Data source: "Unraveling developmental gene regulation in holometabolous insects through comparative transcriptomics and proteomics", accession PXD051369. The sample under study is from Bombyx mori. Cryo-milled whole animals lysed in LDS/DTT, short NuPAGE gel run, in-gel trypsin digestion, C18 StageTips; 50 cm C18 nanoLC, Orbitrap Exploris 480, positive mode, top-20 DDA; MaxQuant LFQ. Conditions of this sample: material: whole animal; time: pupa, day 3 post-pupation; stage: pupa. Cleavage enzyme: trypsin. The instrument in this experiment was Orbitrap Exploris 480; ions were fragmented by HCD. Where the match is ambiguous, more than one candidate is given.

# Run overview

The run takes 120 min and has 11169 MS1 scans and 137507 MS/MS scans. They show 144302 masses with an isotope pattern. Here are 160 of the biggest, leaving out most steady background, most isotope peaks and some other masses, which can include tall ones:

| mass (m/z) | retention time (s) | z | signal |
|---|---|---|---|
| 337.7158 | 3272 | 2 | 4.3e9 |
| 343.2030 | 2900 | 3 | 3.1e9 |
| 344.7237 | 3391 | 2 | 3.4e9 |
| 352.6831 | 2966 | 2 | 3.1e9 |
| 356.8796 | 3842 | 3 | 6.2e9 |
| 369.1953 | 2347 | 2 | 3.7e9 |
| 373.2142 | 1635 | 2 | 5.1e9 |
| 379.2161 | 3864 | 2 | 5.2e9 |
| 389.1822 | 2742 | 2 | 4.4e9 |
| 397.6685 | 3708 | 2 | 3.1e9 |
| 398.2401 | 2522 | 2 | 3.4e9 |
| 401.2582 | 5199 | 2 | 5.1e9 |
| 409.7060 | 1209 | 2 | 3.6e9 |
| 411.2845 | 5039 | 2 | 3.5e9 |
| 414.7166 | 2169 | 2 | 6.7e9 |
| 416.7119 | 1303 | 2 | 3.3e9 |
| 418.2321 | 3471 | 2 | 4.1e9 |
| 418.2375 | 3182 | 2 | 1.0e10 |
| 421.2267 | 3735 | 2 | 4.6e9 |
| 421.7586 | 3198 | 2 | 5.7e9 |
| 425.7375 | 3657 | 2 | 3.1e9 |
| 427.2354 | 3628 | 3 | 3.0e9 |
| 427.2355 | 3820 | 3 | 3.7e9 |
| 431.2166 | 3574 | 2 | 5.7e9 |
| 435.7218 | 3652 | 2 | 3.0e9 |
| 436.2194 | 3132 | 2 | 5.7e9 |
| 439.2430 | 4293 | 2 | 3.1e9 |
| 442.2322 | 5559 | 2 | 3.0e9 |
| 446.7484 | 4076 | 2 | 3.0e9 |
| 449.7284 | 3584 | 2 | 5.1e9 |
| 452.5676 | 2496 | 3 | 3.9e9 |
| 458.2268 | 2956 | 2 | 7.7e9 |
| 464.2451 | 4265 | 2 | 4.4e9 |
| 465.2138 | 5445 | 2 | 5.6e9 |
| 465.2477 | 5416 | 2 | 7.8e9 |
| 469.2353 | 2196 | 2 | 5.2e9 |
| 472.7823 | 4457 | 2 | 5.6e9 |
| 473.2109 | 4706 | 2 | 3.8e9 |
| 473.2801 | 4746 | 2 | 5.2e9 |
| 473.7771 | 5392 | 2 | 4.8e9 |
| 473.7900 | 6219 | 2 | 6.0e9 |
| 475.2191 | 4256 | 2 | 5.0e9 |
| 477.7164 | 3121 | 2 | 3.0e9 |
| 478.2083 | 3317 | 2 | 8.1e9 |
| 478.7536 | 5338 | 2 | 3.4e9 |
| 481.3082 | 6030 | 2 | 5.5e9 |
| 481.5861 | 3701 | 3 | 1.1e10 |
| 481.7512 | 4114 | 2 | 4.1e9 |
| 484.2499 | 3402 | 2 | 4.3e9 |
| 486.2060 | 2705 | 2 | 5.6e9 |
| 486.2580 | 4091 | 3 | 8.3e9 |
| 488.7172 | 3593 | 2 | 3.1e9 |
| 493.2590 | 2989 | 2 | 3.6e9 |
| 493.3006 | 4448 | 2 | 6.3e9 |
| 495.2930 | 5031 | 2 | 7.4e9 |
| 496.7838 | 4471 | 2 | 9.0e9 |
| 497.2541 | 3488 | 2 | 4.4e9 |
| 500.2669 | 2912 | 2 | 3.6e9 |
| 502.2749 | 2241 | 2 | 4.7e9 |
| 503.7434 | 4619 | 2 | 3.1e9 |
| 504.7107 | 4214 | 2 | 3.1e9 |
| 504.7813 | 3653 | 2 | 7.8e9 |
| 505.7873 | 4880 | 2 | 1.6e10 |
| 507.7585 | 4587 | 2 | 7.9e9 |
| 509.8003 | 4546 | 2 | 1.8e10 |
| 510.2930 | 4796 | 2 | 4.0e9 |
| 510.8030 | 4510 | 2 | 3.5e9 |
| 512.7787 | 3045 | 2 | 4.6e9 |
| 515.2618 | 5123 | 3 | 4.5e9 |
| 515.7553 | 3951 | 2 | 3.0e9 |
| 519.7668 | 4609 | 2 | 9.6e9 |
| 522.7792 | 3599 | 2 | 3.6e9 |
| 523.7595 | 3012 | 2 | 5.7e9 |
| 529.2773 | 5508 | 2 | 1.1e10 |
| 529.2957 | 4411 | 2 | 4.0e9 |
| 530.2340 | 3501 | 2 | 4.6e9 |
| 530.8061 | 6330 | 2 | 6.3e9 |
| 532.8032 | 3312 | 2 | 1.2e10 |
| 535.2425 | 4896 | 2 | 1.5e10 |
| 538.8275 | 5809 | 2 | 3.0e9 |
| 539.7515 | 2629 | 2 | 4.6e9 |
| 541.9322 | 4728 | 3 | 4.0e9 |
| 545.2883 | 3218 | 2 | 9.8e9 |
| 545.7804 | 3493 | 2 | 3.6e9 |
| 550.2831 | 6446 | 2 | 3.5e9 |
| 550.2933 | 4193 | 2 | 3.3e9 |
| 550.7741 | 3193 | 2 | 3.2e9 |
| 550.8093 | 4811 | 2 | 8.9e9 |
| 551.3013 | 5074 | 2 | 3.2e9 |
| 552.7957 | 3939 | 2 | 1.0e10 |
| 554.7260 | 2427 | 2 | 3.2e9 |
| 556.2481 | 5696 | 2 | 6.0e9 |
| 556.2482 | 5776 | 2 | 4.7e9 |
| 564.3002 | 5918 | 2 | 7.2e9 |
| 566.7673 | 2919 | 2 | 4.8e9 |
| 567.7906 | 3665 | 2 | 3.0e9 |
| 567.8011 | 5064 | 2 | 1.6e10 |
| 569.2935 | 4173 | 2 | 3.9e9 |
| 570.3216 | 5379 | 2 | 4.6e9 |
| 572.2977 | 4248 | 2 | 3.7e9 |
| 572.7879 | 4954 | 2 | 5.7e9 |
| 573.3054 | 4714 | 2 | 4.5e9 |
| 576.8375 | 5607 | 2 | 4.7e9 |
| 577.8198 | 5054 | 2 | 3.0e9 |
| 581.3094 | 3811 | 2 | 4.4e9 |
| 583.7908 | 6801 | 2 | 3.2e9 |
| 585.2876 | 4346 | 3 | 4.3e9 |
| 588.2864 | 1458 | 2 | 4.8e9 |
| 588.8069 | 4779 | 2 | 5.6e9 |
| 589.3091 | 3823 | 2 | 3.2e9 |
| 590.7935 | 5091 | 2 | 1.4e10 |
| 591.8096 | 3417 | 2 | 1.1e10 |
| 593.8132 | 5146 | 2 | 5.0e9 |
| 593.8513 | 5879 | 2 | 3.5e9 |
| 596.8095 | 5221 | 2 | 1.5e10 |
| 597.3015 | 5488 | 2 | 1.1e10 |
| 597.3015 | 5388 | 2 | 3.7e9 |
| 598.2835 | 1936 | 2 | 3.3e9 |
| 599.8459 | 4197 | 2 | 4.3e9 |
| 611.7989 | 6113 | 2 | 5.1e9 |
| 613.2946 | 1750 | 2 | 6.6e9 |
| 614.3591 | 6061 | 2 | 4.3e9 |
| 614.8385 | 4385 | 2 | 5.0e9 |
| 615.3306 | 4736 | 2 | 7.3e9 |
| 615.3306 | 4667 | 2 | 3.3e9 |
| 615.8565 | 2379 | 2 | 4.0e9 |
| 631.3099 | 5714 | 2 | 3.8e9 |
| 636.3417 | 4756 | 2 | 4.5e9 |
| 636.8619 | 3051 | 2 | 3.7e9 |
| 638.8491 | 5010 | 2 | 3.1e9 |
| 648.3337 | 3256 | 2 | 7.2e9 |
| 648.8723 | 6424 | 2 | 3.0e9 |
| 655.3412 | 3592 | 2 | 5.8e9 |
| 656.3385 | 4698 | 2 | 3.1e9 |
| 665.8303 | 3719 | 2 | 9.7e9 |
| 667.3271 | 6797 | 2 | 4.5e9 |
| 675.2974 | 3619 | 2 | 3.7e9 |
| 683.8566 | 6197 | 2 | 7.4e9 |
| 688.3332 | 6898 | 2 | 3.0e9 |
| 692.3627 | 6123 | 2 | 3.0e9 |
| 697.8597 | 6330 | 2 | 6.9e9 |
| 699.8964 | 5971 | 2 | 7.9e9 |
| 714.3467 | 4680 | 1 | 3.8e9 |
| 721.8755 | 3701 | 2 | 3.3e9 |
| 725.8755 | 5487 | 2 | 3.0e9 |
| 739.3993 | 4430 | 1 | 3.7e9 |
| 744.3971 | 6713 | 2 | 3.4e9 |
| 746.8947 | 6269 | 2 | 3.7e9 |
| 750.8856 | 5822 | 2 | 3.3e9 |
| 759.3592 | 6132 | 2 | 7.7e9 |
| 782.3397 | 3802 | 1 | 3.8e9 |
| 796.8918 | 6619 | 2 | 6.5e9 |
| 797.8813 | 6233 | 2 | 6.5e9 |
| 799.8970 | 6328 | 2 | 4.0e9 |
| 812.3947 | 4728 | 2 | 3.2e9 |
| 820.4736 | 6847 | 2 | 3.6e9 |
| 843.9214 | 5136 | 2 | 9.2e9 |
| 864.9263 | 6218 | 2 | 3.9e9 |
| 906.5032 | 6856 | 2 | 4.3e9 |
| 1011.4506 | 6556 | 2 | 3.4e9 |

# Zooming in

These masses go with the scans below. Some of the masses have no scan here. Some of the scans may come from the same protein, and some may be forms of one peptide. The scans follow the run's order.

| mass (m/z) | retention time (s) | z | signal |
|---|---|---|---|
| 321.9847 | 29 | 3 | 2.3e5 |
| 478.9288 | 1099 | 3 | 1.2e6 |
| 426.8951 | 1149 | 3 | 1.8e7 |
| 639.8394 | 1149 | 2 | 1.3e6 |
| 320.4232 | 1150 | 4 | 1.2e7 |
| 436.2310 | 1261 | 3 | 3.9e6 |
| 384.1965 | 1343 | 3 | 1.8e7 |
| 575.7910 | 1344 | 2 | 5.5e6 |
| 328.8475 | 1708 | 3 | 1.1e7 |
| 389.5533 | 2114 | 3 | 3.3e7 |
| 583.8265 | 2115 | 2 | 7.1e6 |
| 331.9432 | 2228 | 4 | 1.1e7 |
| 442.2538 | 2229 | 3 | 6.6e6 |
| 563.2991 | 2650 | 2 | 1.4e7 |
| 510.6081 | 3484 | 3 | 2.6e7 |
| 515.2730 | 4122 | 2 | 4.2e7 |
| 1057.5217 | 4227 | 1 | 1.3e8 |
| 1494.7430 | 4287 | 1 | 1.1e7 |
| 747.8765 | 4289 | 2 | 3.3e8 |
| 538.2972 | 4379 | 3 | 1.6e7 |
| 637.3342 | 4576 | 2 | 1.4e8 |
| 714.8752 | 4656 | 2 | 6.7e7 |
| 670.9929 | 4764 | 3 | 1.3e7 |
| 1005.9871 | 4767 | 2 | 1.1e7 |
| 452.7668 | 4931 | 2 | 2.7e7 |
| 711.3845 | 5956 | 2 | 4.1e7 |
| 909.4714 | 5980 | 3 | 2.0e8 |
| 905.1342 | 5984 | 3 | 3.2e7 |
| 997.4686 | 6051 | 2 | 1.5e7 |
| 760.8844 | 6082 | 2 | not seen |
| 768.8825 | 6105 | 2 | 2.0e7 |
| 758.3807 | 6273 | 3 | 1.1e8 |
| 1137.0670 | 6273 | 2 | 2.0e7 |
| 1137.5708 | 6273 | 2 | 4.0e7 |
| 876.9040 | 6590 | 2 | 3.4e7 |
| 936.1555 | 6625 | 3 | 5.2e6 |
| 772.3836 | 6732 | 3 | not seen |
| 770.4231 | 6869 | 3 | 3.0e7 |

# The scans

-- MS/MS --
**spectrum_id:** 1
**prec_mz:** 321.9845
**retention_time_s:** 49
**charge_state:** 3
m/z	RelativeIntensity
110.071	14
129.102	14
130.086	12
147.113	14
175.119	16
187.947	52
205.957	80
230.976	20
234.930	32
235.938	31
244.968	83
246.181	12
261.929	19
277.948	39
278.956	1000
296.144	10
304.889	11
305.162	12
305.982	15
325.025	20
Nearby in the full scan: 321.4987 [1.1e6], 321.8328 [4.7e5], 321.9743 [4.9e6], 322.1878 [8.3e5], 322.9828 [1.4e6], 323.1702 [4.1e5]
Candidates: no reliable match

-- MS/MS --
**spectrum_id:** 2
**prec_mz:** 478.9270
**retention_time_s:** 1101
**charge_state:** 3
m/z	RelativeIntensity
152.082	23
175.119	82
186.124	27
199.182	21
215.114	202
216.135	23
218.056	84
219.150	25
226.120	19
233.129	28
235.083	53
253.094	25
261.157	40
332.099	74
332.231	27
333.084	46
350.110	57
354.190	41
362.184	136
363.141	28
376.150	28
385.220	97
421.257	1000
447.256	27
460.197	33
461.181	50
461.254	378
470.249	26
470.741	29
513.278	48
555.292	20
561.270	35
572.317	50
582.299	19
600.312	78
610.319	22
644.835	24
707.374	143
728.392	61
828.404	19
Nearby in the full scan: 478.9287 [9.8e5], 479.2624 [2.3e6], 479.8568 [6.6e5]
Candidates:
1. RIDQSKPYDGKK (confidence 99%)
Fragment annotation:
332.231	y3
447.256	y4
610.319	y5
707.374	y6
354.190	y6++
385.220	b3
513.278	b4
600.312	b5
644.835	b11++
582.299	b5-H2O
572.317	a5

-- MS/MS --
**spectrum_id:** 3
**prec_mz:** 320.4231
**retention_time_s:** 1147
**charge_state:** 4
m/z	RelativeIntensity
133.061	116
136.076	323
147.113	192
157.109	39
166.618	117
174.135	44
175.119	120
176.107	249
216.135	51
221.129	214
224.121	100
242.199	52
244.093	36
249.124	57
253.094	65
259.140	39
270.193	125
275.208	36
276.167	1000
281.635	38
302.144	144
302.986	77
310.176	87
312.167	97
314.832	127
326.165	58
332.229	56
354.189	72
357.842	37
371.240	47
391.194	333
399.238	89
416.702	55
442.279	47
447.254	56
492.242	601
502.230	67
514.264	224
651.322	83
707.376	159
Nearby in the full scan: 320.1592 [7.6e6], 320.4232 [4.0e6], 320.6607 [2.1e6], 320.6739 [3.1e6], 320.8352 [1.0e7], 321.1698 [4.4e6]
Against scan 2, the neutral mass is about 156.10 Da lighter. Recurring here: that scan's y3, y4, y6 and y6++.
Candidates:
1. IDQSKPYDGKK (confidence 99%)
Fragment annotation:
147.113	y1
275.208	y2
332.229	y3
166.618	y3++
447.254	y4
707.376	y6
354.189	y6++
136.076	Y immonium

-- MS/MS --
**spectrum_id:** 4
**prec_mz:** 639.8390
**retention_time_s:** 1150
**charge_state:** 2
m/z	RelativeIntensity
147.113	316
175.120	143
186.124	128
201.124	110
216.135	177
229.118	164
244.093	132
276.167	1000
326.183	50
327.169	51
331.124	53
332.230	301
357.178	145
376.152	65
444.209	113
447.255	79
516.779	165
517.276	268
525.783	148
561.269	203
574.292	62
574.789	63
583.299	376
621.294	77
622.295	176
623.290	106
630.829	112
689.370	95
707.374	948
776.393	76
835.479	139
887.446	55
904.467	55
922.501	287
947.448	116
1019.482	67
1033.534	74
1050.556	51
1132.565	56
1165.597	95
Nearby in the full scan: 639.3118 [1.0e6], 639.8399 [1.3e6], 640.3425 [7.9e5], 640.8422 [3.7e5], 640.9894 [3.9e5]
The same neutral mass as scan 3, in a different charge state and at about the same time. Shared peaks include that scan's y1, y3, y4 and y6.
Candidates:
1. IDQSKPYDGKK (confidence 99%)
Fragment annotation:
147.113	y1
332.230	y3
447.255	y4
707.374	y6
922.501	y8
1050.556	y9
525.783	y9++
1165.597	y10
583.299	y10++
229.118	b2
357.178	b3
444.209	b4
947.448	b8
1132.565	b10
689.370	y6-H2O
1033.534	y9-NH3
516.779	y9-H2O++
517.276	y9-NH3++
574.292	y10-H2O++
574.789	y10-NH3++
201.124	a2
630.829	prec-H2O++
186.124	int GK
216.135	int SK
244.093	int DQ
331.124	int DQS
376.152	int PYD
561.269	int PYDGK

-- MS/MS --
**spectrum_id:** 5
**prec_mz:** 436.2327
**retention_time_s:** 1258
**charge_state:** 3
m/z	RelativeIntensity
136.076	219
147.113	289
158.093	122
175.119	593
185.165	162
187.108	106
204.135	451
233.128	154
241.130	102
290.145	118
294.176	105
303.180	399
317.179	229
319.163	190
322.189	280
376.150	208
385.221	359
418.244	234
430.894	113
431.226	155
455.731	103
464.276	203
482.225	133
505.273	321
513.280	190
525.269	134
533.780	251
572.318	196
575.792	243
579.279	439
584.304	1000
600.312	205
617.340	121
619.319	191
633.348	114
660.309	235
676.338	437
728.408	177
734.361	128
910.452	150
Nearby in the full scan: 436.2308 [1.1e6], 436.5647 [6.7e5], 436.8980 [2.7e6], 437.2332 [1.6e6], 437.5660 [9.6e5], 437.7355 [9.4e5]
Compared with scan 2, the neutral mass is about 128.08 Da lighter. Shared peaks include that scan's b3, b4 and b5. Moved by the same mass, divided by the ion's charge: that scan's y5 to 482.225 (y4 here), y6 to 579.279 (y5 here), y6++ to 290.145 (y5++ here).
Candidates:
1. RIDQSKPYDGK (confidence 99%)
Fragment annotation:
147.113	y1
204.135	y2
319.163	y3
482.225	y4
579.279	y5
290.145	y5++
575.792	y10++
385.221	b3
513.280	b4
600.312	b5
728.408	b6
187.108	y2-NH3
572.318	a5
376.150	int PYD
136.076	Y immonium

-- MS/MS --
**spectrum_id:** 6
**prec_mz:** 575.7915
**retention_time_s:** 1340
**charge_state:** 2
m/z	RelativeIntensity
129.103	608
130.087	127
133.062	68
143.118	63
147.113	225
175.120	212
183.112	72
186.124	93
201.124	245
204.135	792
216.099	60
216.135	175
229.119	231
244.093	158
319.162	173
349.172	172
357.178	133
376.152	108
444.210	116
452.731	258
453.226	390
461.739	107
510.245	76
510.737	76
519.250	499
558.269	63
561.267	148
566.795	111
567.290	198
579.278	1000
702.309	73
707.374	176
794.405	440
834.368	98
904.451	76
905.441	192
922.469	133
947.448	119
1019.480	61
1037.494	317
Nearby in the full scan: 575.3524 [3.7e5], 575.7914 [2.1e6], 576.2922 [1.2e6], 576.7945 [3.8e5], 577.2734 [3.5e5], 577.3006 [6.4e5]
Relative to scan 3, this peptide measures about 128.09 Da lighter. Shared peaks include scan 3's y1. Moved by the same mass: scan 3's y3 to 204.135 (y2 here), y4 to 319.162 (y3 here), y6 to 579.278 (y5 here).
Candidates:
1. IDQSKPYDGK (confidence 99%)
Fragment annotation:
147.113	y1
204.135	y2
319.162	y3
579.278	y5
707.374	y6
794.405	y7
922.469	y8
461.739	y8++
1037.494	y9
519.250	y9++
229.119	b2
357.178	b3
444.210	b4
947.448	b8
129.103	y1-H2O
130.087	y1-NH3
186.124	y2-H2O
561.267	y5-H2O
904.451	y8-H2O
905.441	y8-NH3
452.731	y8-H2O++
453.226	y8-NH3++
1019.480	y9-H2O
510.245	y9-H2O++
510.737	y9-NH3++
201.124	a2
216.099	int QS
216.135	int SK
244.093	int DQ
376.152	int PYD

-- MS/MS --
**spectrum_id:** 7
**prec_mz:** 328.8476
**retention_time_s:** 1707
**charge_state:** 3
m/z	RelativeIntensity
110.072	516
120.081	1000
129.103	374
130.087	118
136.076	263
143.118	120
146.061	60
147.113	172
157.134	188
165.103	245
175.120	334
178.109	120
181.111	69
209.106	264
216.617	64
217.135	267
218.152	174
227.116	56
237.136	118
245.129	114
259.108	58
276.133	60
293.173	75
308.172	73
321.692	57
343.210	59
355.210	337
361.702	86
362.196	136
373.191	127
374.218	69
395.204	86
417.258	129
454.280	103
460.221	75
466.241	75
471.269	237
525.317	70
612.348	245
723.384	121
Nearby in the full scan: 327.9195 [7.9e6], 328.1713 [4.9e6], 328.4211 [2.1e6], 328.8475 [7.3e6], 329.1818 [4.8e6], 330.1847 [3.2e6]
Candidates:
1. PFQSAVHAK (confidence 99%)
Fragment annotation:
147.113	y1
218.152	y2
355.210	y3
178.109	y3++
454.280	y4
525.317	y5
612.348	y6
245.129	b2
373.191	b3
460.221	b4
129.103	y1-H2O
130.087	y1-NH3
723.384	y7-NH3
361.702	y7-H2O++
362.196	y7-NH3++
227.116	b2-H2O
217.135	a2
209.106	int HA
237.136	int VH
276.133	int FQ
308.172	int AVH
395.204	int SAVH
110.072	H immonium
120.081	F immonium

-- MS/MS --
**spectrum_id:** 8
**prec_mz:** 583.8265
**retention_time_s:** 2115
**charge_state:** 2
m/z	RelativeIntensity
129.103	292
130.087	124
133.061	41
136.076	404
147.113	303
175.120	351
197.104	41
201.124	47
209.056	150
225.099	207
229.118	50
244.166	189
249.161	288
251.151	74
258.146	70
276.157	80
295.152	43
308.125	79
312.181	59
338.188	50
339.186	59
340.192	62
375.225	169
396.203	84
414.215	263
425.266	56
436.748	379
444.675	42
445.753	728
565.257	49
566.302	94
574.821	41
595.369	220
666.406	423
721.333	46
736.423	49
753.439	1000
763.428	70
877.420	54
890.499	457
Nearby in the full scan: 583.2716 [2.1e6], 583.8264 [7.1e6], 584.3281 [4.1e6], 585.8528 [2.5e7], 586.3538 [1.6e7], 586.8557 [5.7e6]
Candidates:
1. YIHSAGIIHR (confidence 99%)
Fragment annotation:
175.120	y1
312.181	y2
425.266	y3
595.369	y5
666.406	y6
753.439	y7
890.499	y8
445.753	y8++
414.215	b3
295.152	y2-NH3
436.748	y8-H2O++
396.203	b3-H2O
249.161	a2
574.821	prec-H2O++
197.104	int HS-CO
225.099	int HS
251.151	int IH
136.076	Y immonium

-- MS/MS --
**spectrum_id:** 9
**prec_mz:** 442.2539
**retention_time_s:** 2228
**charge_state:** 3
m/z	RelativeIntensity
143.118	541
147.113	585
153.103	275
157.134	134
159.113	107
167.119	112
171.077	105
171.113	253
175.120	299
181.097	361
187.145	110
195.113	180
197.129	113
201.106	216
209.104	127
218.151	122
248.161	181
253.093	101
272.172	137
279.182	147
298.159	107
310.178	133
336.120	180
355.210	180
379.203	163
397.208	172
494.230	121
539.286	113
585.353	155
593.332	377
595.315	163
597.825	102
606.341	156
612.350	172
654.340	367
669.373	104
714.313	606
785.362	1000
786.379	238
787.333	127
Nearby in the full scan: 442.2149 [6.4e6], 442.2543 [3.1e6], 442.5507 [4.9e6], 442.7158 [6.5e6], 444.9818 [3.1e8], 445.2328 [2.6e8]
Against scan 7, the neutral mass is about 340.22 Da heavier. Recurring here: scan 7's y1, y2, y3 and y6. Shifted by that mass: scan 7's b2 to 585.353 (b5 here).
Candidates:
1. LARPFQSAVHAK (confidence 99%)
Fragment annotation:
147.113	y1
218.151	y2
355.210	y3
612.350	y6
606.341	y11++
585.353	b5
597.825	y11-NH3++
167.119	b2-H2O
157.134	a2

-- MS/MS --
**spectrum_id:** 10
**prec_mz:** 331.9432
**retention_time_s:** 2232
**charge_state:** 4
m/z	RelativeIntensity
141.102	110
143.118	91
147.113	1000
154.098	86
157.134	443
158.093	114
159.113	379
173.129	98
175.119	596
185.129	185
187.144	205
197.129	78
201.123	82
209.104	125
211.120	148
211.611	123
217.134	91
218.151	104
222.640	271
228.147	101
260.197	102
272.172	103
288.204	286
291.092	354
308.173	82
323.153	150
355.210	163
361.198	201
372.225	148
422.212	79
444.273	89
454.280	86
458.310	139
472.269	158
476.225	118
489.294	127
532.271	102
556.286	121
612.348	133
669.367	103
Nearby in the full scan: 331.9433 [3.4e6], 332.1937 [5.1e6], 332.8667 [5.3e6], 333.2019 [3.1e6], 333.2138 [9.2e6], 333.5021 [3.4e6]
The same neutral mass as scan 9, at another charge and at about the same time. Recurring here: that scan's y1, y2, y3 and y6.
Candidates:
1. LARPFQSAVHAK (confidence 99%)
Fragment annotation:
147.113	y1
218.151	y2
355.210	y3
454.280	y4
612.348	y6
185.129	b2
201.123	y2-NH3
157.134	a2
308.173	int AVH
472.269	int ARPF

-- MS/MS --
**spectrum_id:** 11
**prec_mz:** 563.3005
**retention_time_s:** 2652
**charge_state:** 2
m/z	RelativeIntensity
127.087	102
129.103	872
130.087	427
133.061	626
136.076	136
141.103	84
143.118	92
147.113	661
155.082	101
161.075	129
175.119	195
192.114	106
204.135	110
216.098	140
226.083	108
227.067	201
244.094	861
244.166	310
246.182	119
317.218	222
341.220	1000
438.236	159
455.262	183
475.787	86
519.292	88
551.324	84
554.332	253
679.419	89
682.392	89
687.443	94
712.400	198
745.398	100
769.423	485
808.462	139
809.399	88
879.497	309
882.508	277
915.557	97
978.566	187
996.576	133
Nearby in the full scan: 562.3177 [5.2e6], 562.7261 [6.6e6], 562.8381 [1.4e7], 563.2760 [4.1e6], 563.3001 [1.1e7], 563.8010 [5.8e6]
Candidates:
1. DQLSQVNPPK (confidence 99%)
Fragment annotation:
147.113	y1
244.166	y2
341.220	y3
455.262	y4
554.332	y5
682.392	y6
769.423	y7
882.508	y8
244.094	b2
129.103	y1-H2O
130.087	y1-NH3
438.236	y4-NH3
226.083	b2-H2O
227.067	b2-NH3
216.098	a2

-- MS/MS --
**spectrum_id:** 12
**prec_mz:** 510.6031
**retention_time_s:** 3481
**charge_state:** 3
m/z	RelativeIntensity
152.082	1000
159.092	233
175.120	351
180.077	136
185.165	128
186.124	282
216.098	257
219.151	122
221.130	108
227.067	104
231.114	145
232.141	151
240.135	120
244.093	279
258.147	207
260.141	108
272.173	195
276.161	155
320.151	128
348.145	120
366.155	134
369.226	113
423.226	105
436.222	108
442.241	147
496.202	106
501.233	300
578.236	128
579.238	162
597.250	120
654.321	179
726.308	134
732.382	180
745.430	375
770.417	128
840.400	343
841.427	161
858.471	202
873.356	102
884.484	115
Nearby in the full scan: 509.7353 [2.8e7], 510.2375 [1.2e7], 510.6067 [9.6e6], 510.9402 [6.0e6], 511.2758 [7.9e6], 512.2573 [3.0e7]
Candidates:
1. DQLSQVNPPKFEK (confidence 70%)
Fragment annotation:
276.161	y2
423.226	y3
745.430	y6
244.093	b2
258.147	y2-H2O
227.067	b2-NH3
654.321	b6-NH3
216.098	a2

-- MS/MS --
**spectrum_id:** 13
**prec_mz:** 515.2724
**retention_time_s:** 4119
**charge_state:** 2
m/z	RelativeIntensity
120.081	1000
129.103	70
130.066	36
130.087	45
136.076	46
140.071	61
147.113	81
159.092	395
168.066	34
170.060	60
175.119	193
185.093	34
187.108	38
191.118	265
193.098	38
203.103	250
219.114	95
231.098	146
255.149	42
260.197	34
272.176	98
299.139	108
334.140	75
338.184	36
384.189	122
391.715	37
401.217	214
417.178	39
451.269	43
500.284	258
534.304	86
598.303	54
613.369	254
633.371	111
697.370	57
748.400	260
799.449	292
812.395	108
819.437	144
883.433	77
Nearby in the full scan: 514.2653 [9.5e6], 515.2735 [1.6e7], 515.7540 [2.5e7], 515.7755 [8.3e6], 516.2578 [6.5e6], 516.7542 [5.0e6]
Candidates:
1. TEWIVPER (confidence 98%)
Fragment annotation:
175.119	y1
401.217	y3
500.284	y4
613.369	y5
799.449	y6
231.098	b2
417.178	b3
384.189	y3-NH3
391.715	y6-NH3++
203.103	a2
159.092	W immonium
Further peaks fit a co-eluting peptide: FADVM[+15.9949]IYR [z=2] - b2 219.114, b3 334.140, y2 338.184, y3 451.269, y4 598.303, y5 697.370, y6 812.395, y7 883.433

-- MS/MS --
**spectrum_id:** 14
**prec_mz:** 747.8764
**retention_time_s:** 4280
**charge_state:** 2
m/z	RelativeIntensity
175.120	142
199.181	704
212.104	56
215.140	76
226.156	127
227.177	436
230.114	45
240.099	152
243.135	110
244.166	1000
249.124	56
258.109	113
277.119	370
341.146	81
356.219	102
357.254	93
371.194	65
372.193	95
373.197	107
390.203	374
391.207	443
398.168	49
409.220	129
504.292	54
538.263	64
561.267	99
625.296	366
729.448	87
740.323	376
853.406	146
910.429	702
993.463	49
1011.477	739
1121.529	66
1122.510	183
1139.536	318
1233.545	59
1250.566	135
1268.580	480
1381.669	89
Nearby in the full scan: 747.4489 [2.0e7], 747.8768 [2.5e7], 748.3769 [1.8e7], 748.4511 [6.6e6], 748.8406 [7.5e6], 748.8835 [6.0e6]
Candidates:
1. ILEQTGLDSESFR (confidence 99%)
Fragment annotation:
175.120	y1
409.220	y3
538.263	y4
625.296	y5
740.323	y6
853.406	y7
910.429	y8
1011.477	y9
1139.536	y10
1268.580	y11
1381.669	y12
227.177	b2
356.219	b3
391.207	y3-H2O
993.463	y9-H2O
1121.529	y10-H2O
1122.510	y10-NH3
561.267	y10-H2O++
1250.566	y11-H2O
199.181	a2
212.104	int QT-H2O
215.140	int LE-CO
230.114	int QT
240.099	int EQ-H2O
243.135	int LE
258.109	int EQ
371.194	int LEQ

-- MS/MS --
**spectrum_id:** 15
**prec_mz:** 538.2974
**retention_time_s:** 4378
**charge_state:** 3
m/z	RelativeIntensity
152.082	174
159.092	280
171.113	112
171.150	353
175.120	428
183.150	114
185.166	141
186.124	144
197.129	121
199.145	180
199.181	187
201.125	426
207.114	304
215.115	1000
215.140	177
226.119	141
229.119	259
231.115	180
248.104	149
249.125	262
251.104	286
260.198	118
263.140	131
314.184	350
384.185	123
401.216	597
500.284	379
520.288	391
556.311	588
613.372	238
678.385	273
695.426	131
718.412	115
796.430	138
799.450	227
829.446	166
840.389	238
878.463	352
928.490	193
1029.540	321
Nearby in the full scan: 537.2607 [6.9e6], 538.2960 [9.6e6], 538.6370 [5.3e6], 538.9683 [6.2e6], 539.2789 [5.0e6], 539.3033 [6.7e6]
Against scan 13, this peptide measures about 583.34 Da heavier. Shared peaks include scan 13's y1, y3, y4, y5 and y6.
Candidates:
1. VEINKTEWIVPER (confidence 99%)
Fragment annotation:
175.120	y1
401.216	y3
500.284	y4
613.372	y5
799.450	y6
928.490	y7
1029.540	y8
229.119	b2
384.185	y3-NH3
796.430	b7-H2O
201.125	a2
159.092	W immonium

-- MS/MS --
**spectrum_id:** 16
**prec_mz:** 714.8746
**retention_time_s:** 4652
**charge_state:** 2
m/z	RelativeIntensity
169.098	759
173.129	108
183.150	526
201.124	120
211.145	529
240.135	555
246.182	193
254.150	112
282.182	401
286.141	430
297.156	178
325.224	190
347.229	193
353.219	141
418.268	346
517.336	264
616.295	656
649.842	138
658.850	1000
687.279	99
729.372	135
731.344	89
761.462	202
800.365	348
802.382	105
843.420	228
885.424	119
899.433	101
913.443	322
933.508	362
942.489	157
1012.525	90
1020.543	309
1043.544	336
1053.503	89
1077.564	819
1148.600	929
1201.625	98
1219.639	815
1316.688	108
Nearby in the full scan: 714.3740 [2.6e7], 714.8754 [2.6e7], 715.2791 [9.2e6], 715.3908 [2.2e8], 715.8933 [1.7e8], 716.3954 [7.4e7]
Candidates:
1. GDLVTVNLPGGEEK isolated at M+1 (confidence 90%)
Fragment annotation:
616.295	y6
729.372	y7
843.420	y8
942.489	y9
1043.544	y10
286.141	b3

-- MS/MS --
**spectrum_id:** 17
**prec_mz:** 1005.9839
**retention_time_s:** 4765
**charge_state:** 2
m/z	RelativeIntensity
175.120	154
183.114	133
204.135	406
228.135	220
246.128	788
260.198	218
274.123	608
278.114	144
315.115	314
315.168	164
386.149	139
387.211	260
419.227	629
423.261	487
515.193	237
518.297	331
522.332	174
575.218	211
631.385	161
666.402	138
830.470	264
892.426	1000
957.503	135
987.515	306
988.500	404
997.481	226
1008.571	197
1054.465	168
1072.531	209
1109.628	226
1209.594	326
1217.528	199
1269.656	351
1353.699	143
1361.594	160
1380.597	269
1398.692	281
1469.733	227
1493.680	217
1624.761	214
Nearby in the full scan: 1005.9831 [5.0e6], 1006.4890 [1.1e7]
Candidates:
1. C[+57.0215]LLSNDVHDYYIVSQGK (confidence 99%)
Fragment annotation:
204.135	y2
419.227	y4
518.297	y5
631.385	y6
957.503	y8
1072.531	y9
1209.594	y10
1624.761	y14
274.123	b2
387.211	b3
1054.465	b9
1217.528	b10
1380.597	b11
1493.680	b12
315.168	y3-NH3
246.128	a2
997.481	prec-NH3++

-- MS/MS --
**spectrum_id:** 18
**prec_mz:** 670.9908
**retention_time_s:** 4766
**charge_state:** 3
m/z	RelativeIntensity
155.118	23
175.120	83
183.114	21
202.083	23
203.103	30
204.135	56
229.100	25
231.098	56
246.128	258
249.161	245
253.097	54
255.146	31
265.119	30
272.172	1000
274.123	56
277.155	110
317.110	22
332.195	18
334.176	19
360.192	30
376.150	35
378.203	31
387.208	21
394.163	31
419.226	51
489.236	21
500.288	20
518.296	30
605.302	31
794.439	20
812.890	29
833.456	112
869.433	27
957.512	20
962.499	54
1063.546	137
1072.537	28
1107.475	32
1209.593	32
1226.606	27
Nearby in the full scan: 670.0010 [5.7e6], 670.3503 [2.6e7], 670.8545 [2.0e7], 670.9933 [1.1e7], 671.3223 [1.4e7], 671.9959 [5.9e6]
Same neutral mass as scan 17, in a different charge state and at about the same time. Recurring here: scan 17's b2, b3, y2, y4, y5, y8, y9 and y10.
Candidates:
1. C[+57.0215]LLSNDVHDYYIVSQGK (confidence 99%)
Fragment annotation:
204.135	y2
332.195	y3
419.226	y4
518.296	y5
794.439	y7
957.512	y8
1072.537	y9
1209.593	y10
605.302	y10++
812.890	y14++
869.433	y15++
274.123	b2
387.208	b3
500.288	y5-H2O
246.128	a2
317.110	int SND

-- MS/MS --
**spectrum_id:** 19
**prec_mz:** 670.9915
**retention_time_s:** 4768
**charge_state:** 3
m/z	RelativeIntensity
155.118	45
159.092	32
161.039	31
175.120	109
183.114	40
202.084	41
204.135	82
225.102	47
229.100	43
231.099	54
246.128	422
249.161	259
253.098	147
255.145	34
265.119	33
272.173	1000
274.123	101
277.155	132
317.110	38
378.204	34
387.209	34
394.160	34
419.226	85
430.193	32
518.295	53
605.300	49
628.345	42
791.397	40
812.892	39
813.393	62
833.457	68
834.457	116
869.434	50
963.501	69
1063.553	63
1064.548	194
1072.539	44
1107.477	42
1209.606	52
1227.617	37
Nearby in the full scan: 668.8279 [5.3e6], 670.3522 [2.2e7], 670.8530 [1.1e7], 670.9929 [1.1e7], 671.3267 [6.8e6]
The same neutral mass as scan 17, at another charge and at about the same time. Shared peaks include that scan's b2, b3, y2, y4, y5, y9 and y10.
Candidates:
1. C[+57.0215]LLSNDVHDYYIVSQGK (confidence 90%)
Fragment annotation:
204.135	y2
419.226	y4
518.295	y5
1072.539	y9
1209.606	y10
605.300	y10++
812.892	y14++
869.434	y15++
274.123	b2
387.209	b3
246.128	a2
317.110	int SND
430.193	int LSND
813.393	y14++ M+1

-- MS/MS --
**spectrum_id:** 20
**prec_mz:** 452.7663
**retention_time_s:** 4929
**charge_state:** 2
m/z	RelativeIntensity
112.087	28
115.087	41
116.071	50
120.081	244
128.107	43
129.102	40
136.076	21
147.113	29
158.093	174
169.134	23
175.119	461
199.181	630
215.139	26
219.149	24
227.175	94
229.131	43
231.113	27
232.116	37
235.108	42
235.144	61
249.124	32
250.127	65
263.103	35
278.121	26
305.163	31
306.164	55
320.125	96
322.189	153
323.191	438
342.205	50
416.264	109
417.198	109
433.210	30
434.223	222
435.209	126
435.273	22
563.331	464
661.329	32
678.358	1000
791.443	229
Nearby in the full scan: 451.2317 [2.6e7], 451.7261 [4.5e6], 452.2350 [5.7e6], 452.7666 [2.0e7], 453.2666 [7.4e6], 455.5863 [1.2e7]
Candidates:
1. ILDFGLAR (confidence 65%)
2. IIDFGLAR (confidence 35%)
Leucine and isoleucine cannot be told apart here.
Fragment annotation (best match):
175.119	y1
416.264	y4
563.331	y5
678.358	y6
791.443	y7
227.175	b2
342.205	b3
158.093	y1-NH3
229.131	y2-NH3
661.329	y6-NH3
199.181	a2
235.108	int DF-CO
263.103	int DF
320.125	int DFG
433.210	int LDFG
112.087	R-NH3 immonium
120.081	F immonium

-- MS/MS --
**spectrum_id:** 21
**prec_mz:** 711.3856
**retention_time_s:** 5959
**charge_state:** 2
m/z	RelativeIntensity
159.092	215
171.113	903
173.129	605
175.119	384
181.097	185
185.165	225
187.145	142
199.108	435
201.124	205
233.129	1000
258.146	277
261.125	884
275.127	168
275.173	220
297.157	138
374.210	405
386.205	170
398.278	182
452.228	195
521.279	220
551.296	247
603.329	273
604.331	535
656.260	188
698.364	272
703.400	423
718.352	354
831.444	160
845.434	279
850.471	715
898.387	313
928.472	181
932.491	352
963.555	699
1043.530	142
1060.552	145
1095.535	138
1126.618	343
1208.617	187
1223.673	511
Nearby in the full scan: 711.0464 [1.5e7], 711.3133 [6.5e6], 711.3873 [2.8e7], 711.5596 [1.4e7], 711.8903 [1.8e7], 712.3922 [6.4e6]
Candidates:
1. PTPYLFVSLEQK (confidence 99%)
Fragment annotation:
275.173	y2
604.331	y5
703.400	y6
850.471	y7
963.555	y8
1126.618	y9
1223.673	y10
199.108	b2
258.146	y2-NH3
386.205	y3-H2O
603.329	y10-H2O++
181.097	b2-H2O
171.113	a2
173.129	int SL-CO
201.124	int SL
233.129	int PY-CO
261.125	int PY
374.210	int PYL
521.279	int PYLF

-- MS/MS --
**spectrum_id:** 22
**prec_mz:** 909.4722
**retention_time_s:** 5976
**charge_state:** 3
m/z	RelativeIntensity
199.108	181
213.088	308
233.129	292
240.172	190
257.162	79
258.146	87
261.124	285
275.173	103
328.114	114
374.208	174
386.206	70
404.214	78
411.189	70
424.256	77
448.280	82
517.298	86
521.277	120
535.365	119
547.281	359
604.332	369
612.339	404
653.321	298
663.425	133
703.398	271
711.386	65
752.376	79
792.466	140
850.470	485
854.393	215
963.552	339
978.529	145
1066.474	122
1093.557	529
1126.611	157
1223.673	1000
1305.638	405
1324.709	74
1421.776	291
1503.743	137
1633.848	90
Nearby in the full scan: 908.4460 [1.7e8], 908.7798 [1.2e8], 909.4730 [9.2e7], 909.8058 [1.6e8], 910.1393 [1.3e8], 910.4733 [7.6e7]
Against scan 21, the neutral mass is about 1304.64 Da heavier. Shared peaks include scan 21's y2, y5, y6, y7, y8, y9 and y10. Shifted by that mass: scan 21's b2 to 1503.743 (b14 here).
Candidates:
1. PK[+14.0157]PVVQEGEDPDPTPYLFVSLEQK (confidence 85%)
Fragment annotation:
275.173	y2
404.214	y3
517.298	y4
604.332	y5
703.398	y6
850.470	y7
963.552	y8
1126.611	y9
1223.673	y10
612.339	y10++
1324.709	y11
1421.776	y12
711.386	y12++
1633.848	y14
240.172	b2
535.365	b5
663.425	b6
792.466	b7
978.529	b9
1093.557	b10
547.281	b10++
1305.638	b12
653.321	b12++
1503.743	b14
752.376	b14++
257.162	y2-H2O
258.146	y2-NH3
386.206	y3-H2O
199.108	int PT
213.088	int DP
233.129	int PY-CO
261.124	int PY
328.114	int DPD
374.208	int PYL
411.189	int PDPT
424.256	int PVVQ
521.277	int PYLF

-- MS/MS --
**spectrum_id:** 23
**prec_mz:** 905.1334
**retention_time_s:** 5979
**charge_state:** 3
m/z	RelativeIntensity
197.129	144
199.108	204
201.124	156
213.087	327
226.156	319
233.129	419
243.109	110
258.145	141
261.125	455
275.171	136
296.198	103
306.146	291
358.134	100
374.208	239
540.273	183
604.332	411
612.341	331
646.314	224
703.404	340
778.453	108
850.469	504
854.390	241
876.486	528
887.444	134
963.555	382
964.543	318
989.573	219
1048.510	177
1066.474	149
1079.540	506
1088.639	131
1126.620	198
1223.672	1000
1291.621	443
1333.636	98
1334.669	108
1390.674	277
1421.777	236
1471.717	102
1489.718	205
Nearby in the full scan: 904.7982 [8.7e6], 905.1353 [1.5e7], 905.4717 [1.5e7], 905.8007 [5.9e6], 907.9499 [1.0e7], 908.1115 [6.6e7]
Candidates:
1. PKPVVQEGEDPDPTPYLFVSLEQK isolated at M+1 (confidence 90%)
Fragment annotation:
275.171	y2
604.332	y5
703.404	y6
850.469	y7
963.555	y8
1126.620	y9
1223.672	y10
612.341	y10++
1421.777	y12
226.156	b2
778.453	b7
1079.540	b10
540.273	b10++
1291.621	b12
646.314	b12++
1489.718	b14
258.145	y2-NH3
1471.717	b14-H2O
197.129	int PV
199.108	int PT
201.124	int SL
213.087	int DP
233.129	int PY-CO
261.125	int PY
296.198	int PVV
374.208	int PYL

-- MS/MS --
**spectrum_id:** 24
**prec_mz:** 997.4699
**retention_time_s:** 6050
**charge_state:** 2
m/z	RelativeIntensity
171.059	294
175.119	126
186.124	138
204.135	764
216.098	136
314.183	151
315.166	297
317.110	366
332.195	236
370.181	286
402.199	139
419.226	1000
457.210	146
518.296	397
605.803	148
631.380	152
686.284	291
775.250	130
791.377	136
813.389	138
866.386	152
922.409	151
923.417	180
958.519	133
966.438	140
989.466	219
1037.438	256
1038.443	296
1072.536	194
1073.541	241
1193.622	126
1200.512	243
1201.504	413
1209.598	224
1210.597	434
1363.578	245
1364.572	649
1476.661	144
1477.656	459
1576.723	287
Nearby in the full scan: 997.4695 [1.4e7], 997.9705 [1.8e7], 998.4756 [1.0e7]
Relative to scan 18, the neutral mass is about 17.03 Da lighter. Shared peaks include scan 18's y2, y3, y4, y5, y9 and y10. Shifted by that mass: scan 18's b3 to 370.181.
Candidates:
1. C[+39.9949]LLSNDVHDYYIVSQGK (confidence 70%)
Fragment annotation:
204.135	y2
332.195	y3
419.226	y4
518.296	y5
631.380	y6
1072.536	y9
1209.598	y10
370.181	b3
457.210	b4
686.284	b6
922.409	b8
1037.438	b9
1200.512	b10
1363.578	b11
1476.661	b12
186.124	y2-H2O
314.183	y3-H2O
315.166	y3-NH3
402.199	y4-NH3
216.098	int SQ
317.110	int SND
1038.443	b9 M+1
1073.541	y9 M+1

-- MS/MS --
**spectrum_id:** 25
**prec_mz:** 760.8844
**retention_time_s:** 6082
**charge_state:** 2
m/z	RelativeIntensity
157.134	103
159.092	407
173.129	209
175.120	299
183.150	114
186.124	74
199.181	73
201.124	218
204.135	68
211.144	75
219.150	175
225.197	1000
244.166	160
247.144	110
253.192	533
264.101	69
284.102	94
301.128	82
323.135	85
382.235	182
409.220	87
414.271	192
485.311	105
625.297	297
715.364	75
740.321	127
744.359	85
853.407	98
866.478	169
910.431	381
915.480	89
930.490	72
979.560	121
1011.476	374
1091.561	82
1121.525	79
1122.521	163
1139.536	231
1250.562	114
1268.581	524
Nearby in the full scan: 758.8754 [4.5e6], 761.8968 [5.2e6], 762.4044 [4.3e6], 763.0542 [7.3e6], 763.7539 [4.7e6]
Against scan 14, the neutral mass is about 26.02 Da heavier. Recurring here: that scan's y3, y5, y6, y7, y8, y9, y10 and y11. Moved by the same mass: that scan's b2 to 253.192, b3 to 382.235.
Candidates:
1. [+26.0157]-ILEQTGLDSESFR (confidence 65%)
Fragment annotation:
175.120	y1
409.220	y3
625.297	y5
740.321	y6
853.407	y7
910.431	y8
1011.476	y9
1139.536	y10
1268.581	y11
253.192	b2
382.235	b3
1121.525	y10-H2O
1250.562	y11-H2O
225.197	a2

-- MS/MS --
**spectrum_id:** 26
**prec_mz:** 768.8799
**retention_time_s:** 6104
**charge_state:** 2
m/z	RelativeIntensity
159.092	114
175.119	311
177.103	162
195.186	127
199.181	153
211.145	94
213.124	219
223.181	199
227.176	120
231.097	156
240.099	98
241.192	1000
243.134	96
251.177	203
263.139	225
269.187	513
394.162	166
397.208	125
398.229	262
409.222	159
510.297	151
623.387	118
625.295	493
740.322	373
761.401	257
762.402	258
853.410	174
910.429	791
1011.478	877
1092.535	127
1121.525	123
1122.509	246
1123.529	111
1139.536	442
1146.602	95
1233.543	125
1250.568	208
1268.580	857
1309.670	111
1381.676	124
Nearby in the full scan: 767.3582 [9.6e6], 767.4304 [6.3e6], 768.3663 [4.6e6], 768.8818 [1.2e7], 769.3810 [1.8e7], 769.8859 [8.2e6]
Compared with scan 14, the neutral mass is about 42.01 Da heavier. Shared peaks include scan 14's y5, y6, y7, y8, y9, y10, y11 and y12. Shifted by that mass: scan 14's b2 to 269.187, b3 to 398.229.
Candidates:
1. [+42.0106]-ILEQTGLDSESFR (confidence 70%)
Fragment annotation:
175.119	y1
409.222	y3
625.295	y5
740.322	y6
853.410	y7
910.429	y8
1011.478	y9
1139.536	y10
1268.580	y11
1381.676	y12
269.187	b2
398.229	b3
1121.525	y10-H2O
1122.509	y10-NH3
1250.568	y11-H2O
251.177	b2-H2O
241.192	a2
243.134	int LE

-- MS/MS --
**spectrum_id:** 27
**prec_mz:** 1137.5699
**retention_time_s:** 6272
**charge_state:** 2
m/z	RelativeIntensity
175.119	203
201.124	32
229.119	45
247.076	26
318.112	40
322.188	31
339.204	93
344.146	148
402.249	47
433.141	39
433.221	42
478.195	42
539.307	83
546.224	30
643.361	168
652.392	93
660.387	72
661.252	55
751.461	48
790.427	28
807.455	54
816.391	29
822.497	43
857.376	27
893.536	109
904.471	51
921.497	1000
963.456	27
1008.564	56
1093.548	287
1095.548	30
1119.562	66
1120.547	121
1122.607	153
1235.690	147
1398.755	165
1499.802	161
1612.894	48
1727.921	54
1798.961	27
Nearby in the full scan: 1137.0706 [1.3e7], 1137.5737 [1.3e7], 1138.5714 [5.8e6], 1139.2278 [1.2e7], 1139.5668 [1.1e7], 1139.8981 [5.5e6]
Candidates:
1. VEDMADLTYLNDAAVLHNLR isolated at M+1 (confidence 99%)
Fragment annotation:
175.119	y1
402.249	y3
539.307	y4
652.392	y5
751.461	y6
822.497	y7
893.536	y8
1008.564	y9
1122.607	y10
1235.690	y11
1398.755	y12
1499.802	y13
1612.894	y14
1727.921	y15
1798.961	y16
229.119	b2
344.146	b3
546.224	b5
661.252	b6
857.376	b8-H2O
201.124	a2
247.076	int DM
318.112	int DMA
433.141	int DMAD

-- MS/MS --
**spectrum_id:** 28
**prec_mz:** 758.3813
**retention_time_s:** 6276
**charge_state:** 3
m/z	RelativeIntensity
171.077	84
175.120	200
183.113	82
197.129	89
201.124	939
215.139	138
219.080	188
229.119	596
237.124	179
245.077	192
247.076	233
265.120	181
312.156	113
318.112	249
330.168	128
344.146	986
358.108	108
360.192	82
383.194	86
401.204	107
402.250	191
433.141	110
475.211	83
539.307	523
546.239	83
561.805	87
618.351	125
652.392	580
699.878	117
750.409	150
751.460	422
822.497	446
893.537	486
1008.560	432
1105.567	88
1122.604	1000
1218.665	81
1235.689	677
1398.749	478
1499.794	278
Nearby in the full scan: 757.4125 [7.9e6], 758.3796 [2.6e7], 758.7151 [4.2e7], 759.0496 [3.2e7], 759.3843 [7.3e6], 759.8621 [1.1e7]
Candidates:
1. VEDMADLTYLNDAAVLHNLR (confidence 99%)
Fragment annotation:
175.120	y1
402.250	y3
539.307	y4
652.392	y5
751.460	y6
822.497	y7
893.537	y8
1008.560	y9
1122.604	y10
561.805	y10++
1235.689	y11
618.351	y11++
1398.749	y12
699.878	y12++
1499.794	y13
750.409	y13++
229.119	b2
344.146	b3
1105.567	y10-NH3
1218.665	y11-NH3
201.124	a2
197.129	int LT-H2O
215.139	int LT
219.080	int DM-CO
237.124	int TY-CO
245.077	int ED
247.076	int DM
265.120	int TY
312.156	int DLT-H2O
318.112	int DMA
330.168	int DLT
401.204	int ADLT
433.141	int DMAD

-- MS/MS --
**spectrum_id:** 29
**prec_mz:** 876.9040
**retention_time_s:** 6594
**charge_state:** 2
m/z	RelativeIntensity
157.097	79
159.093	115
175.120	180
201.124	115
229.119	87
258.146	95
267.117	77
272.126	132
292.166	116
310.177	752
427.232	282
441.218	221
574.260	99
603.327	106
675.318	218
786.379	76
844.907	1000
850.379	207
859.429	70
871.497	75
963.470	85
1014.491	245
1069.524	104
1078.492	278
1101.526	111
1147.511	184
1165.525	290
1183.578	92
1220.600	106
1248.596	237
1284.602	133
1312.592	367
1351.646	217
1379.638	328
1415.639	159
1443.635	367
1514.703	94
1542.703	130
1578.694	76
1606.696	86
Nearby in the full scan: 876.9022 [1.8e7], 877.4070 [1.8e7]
Candidates: no peptide assigned

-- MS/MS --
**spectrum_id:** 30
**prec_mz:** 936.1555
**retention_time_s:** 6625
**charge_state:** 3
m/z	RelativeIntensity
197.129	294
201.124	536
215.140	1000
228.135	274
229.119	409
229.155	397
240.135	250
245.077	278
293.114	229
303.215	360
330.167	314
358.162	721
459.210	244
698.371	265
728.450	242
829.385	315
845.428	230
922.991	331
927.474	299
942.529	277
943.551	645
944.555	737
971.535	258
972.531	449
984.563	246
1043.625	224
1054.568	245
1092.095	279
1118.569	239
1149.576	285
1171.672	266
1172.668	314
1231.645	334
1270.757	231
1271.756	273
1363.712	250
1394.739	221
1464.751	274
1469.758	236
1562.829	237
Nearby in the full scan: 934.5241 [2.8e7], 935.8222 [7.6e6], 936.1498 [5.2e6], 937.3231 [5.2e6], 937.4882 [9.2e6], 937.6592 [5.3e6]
Candidates:
1. TLEDFQQVYLVTHLM[+15.9949]GADLNNIVR isolated at M+1 (confidence 90%)
Fragment annotation:
728.450	y6
971.535	y9
1118.569	y10
1231.645	y11
1469.758	y13
922.991	y16++
972.531	y17++
215.140	b2
459.210	b4
1054.568	y10-CH4SO
197.129	b2-H2O
358.162	int LED

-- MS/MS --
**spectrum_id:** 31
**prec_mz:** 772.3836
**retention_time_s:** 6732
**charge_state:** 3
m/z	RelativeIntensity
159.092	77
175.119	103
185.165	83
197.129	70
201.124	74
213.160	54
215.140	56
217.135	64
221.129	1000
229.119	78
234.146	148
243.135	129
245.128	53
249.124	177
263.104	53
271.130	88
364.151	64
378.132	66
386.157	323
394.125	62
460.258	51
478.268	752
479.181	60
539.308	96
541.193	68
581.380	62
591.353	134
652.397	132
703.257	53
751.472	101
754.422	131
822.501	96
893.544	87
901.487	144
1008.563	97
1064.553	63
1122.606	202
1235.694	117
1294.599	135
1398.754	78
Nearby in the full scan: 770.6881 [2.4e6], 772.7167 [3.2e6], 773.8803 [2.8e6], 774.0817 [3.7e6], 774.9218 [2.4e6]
Relative to scan 28, this peptide measures about 42.01 Da heavier. The peaks in common include that scan's y5, y6, y7, y8, y9, y10, y11 and y12. Shifted by that mass: that scan's b2 to 271.130, b3 to 386.157.
Candidates:
1. [+42.0106]-VEDMADLTYLNDAAVLHNLR (confidence 85%)
Fragment annotation:
175.119	y1
539.308	y4
652.397	y5
751.472	y6
822.501	y7
893.544	y8
1008.563	y9
1122.606	y10
1235.694	y11
1398.754	y12
271.130	b2
386.157	b3
703.257	b6
243.135	a2

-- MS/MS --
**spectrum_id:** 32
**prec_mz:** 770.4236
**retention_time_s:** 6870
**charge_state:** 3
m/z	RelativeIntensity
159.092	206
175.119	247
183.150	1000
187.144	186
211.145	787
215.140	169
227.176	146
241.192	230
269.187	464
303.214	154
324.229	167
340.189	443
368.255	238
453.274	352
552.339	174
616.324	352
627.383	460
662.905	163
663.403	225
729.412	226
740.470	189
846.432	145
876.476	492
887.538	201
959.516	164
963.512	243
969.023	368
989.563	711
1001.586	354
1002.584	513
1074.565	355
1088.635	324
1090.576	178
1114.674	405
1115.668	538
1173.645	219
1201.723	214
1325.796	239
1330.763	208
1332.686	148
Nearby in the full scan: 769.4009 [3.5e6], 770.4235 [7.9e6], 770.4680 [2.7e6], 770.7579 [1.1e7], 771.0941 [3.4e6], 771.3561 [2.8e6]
Candidates:
1. GANPLAINLLELMLELDADKR (confidence 90%)
Fragment annotation:
175.119	y1
303.214	y2
846.432	y7
959.516	y8
1332.686	y11

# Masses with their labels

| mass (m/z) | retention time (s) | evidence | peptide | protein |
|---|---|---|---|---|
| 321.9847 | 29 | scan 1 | no label | - |
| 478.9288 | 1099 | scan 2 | RIDQSKPYDGKK | Myosin heavy chain, muscle (A0A8R2LWM4) |
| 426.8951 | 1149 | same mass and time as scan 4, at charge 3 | IDQSKPYDGKK | Myosin heavy chain, muscle (A0A8R2LWM4) |
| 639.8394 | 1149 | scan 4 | IDQSKPYDGKK | Myosin heavy chain, muscle (A0A8R2LWM4) |
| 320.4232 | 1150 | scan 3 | IDQSKPYDGKK | Myosin heavy chain, muscle (A0A8R2LWM4) |
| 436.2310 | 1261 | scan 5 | RIDQSKPYDGK | Myosin heavy chain, muscle (A0A8R2LWM4) |
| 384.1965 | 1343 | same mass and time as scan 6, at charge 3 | IDQSKPYDGK | Myosin heavy chain, muscle (A0A8R2LWM4) |
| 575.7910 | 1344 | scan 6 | IDQSKPYDGK | Myosin heavy chain, muscle (A0A8R2LWM4) |
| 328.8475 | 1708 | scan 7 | PFQSAVHAK | p38 MAPK |
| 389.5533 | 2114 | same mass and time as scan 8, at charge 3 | YIHSAGIIHR | p38 MAPK |
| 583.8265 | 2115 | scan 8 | YIHSAGIIHR | p38 MAPK |
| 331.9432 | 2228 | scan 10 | LARPFQSAVHAK | p38 MAPK |
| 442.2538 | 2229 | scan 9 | LARPFQSAVHAK | p38 MAPK |
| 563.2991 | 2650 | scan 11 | DQLSQVNPPK | a variant or close relative of Myosin heavy chain, muscle (A0A8R2LWM4) |
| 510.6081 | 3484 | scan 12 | DQLSQVNPPKFEK (uncertain) | a variant or close relative of Myosin heavy chain, muscle (A0A8R2LWM4), if the peptide is right |
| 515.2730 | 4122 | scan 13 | TEWIVPER | p38 MAPK |
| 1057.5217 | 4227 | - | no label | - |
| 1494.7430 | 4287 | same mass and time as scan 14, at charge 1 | ILEQTGLDSESFR | a variant or close relative of Myosin heavy chain, muscle (A0A8R2LWM4) |
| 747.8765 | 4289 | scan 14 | ILEQTGLDSESFR | a variant or close relative of Myosin heavy chain, muscle (A0A8R2LWM4) |
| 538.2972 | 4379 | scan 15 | VEINKTEWIVPER | p38 MAPK |
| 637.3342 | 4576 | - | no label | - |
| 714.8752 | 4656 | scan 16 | GDLVTVNLPGGEEK isolated at M+1 | a variant or close relative of Myosin heavy chain, muscle (A0A8R2LWM4) |
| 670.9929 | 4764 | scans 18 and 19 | C[+57.0215]LLSNDVHDYYIVSQGK | a variant or close relative of Myosin heavy chain, muscle (A0A8R2LWM4) |
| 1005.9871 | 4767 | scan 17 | C[+57.0215]LLSNDVHDYYIVSQGK | a variant or close relative of Myosin heavy chain, muscle (A0A8R2LWM4) |
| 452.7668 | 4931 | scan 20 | ILDFGLAR (I or L uncertain) | p38 MAPK |
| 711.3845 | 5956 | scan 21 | PTPYLFVSLEQK | Myosin heavy chain, muscle (A0A8R2LWM4) |
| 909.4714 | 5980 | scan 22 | PK[+14.0157]PVVQEGEDPDPTPYLFVSLEQK | Myosin heavy chain, muscle (A0A8R2LWM4) |
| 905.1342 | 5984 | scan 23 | PKPVVQEGEDPDPTPYLFVSLEQK isolated at M+1 | Myosin heavy chain, muscle (A0A8R2LWM4) |
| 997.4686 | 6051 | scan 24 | C[+39.9949]LLSNDVHDYYIVSQGK (uncertain) | a variant or close relative of Myosin heavy chain, muscle (A0A8R2LWM4), if the peptide is right |
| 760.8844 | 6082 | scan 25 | [+26.0157]-ILEQTGLDSESFR (uncertain) | a variant or close relative of Myosin heavy chain, muscle (A0A8R2LWM4), if the peptide is right |
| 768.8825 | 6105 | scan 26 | [+42.0106]-ILEQTGLDSESFR (uncertain) | a variant or close relative of Myosin heavy chain, muscle (A0A8R2LWM4), if the peptide is right |
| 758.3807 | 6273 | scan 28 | VEDMADLTYLNDAAVLHNLR | a variant or close relative of Myosin heavy chain, muscle (A0A8R2LWM4) |
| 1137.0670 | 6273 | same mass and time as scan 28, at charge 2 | VEDMADLTYLNDAAVLHNLR | a variant or close relative of Myosin heavy chain, muscle (A0A8R2LWM4) |
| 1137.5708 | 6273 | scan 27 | VEDMADLTYLNDAAVLHNLR isolated at M+1 | a variant or close relative of Myosin heavy chain, muscle (A0A8R2LWM4) |
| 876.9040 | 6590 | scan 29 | no label | - |
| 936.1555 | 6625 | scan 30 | TLEDFQQVYLVTHLM[+15.9949]GADLNNIVR isolated at M+1 | p38 MAPK |
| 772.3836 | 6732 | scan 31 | [+42.0106]-VEDMADLTYLNDAAVLHNLR | a variant or close relative of Myosin heavy chain, muscle (A0A8R2LWM4) |
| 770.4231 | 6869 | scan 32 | GANPLAINLLELMLELDADKR | p38 MAPK |

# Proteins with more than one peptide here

- Scans 2, 3, 4, 5, 6, 11, 14, 16, 17, 18, 19, 21, 22, 23, 27, 28 and 31: 11 peptides of Myosin heavy chain, muscle (A0A8R2LWM4) or of its close relatives. Scans 12, 24, 25 and 26 may belong here too.
- Scans 7, 8, 9, 10, 13, 15, 20, 30 and 32: 8 peptides of mitogen-activated protein kinase (p38 MAPK, Q3C2E3). These scans cover residues 7-19, 51-62, 91-114, 136-145, 162-169 and 272-292 of its 360 residues.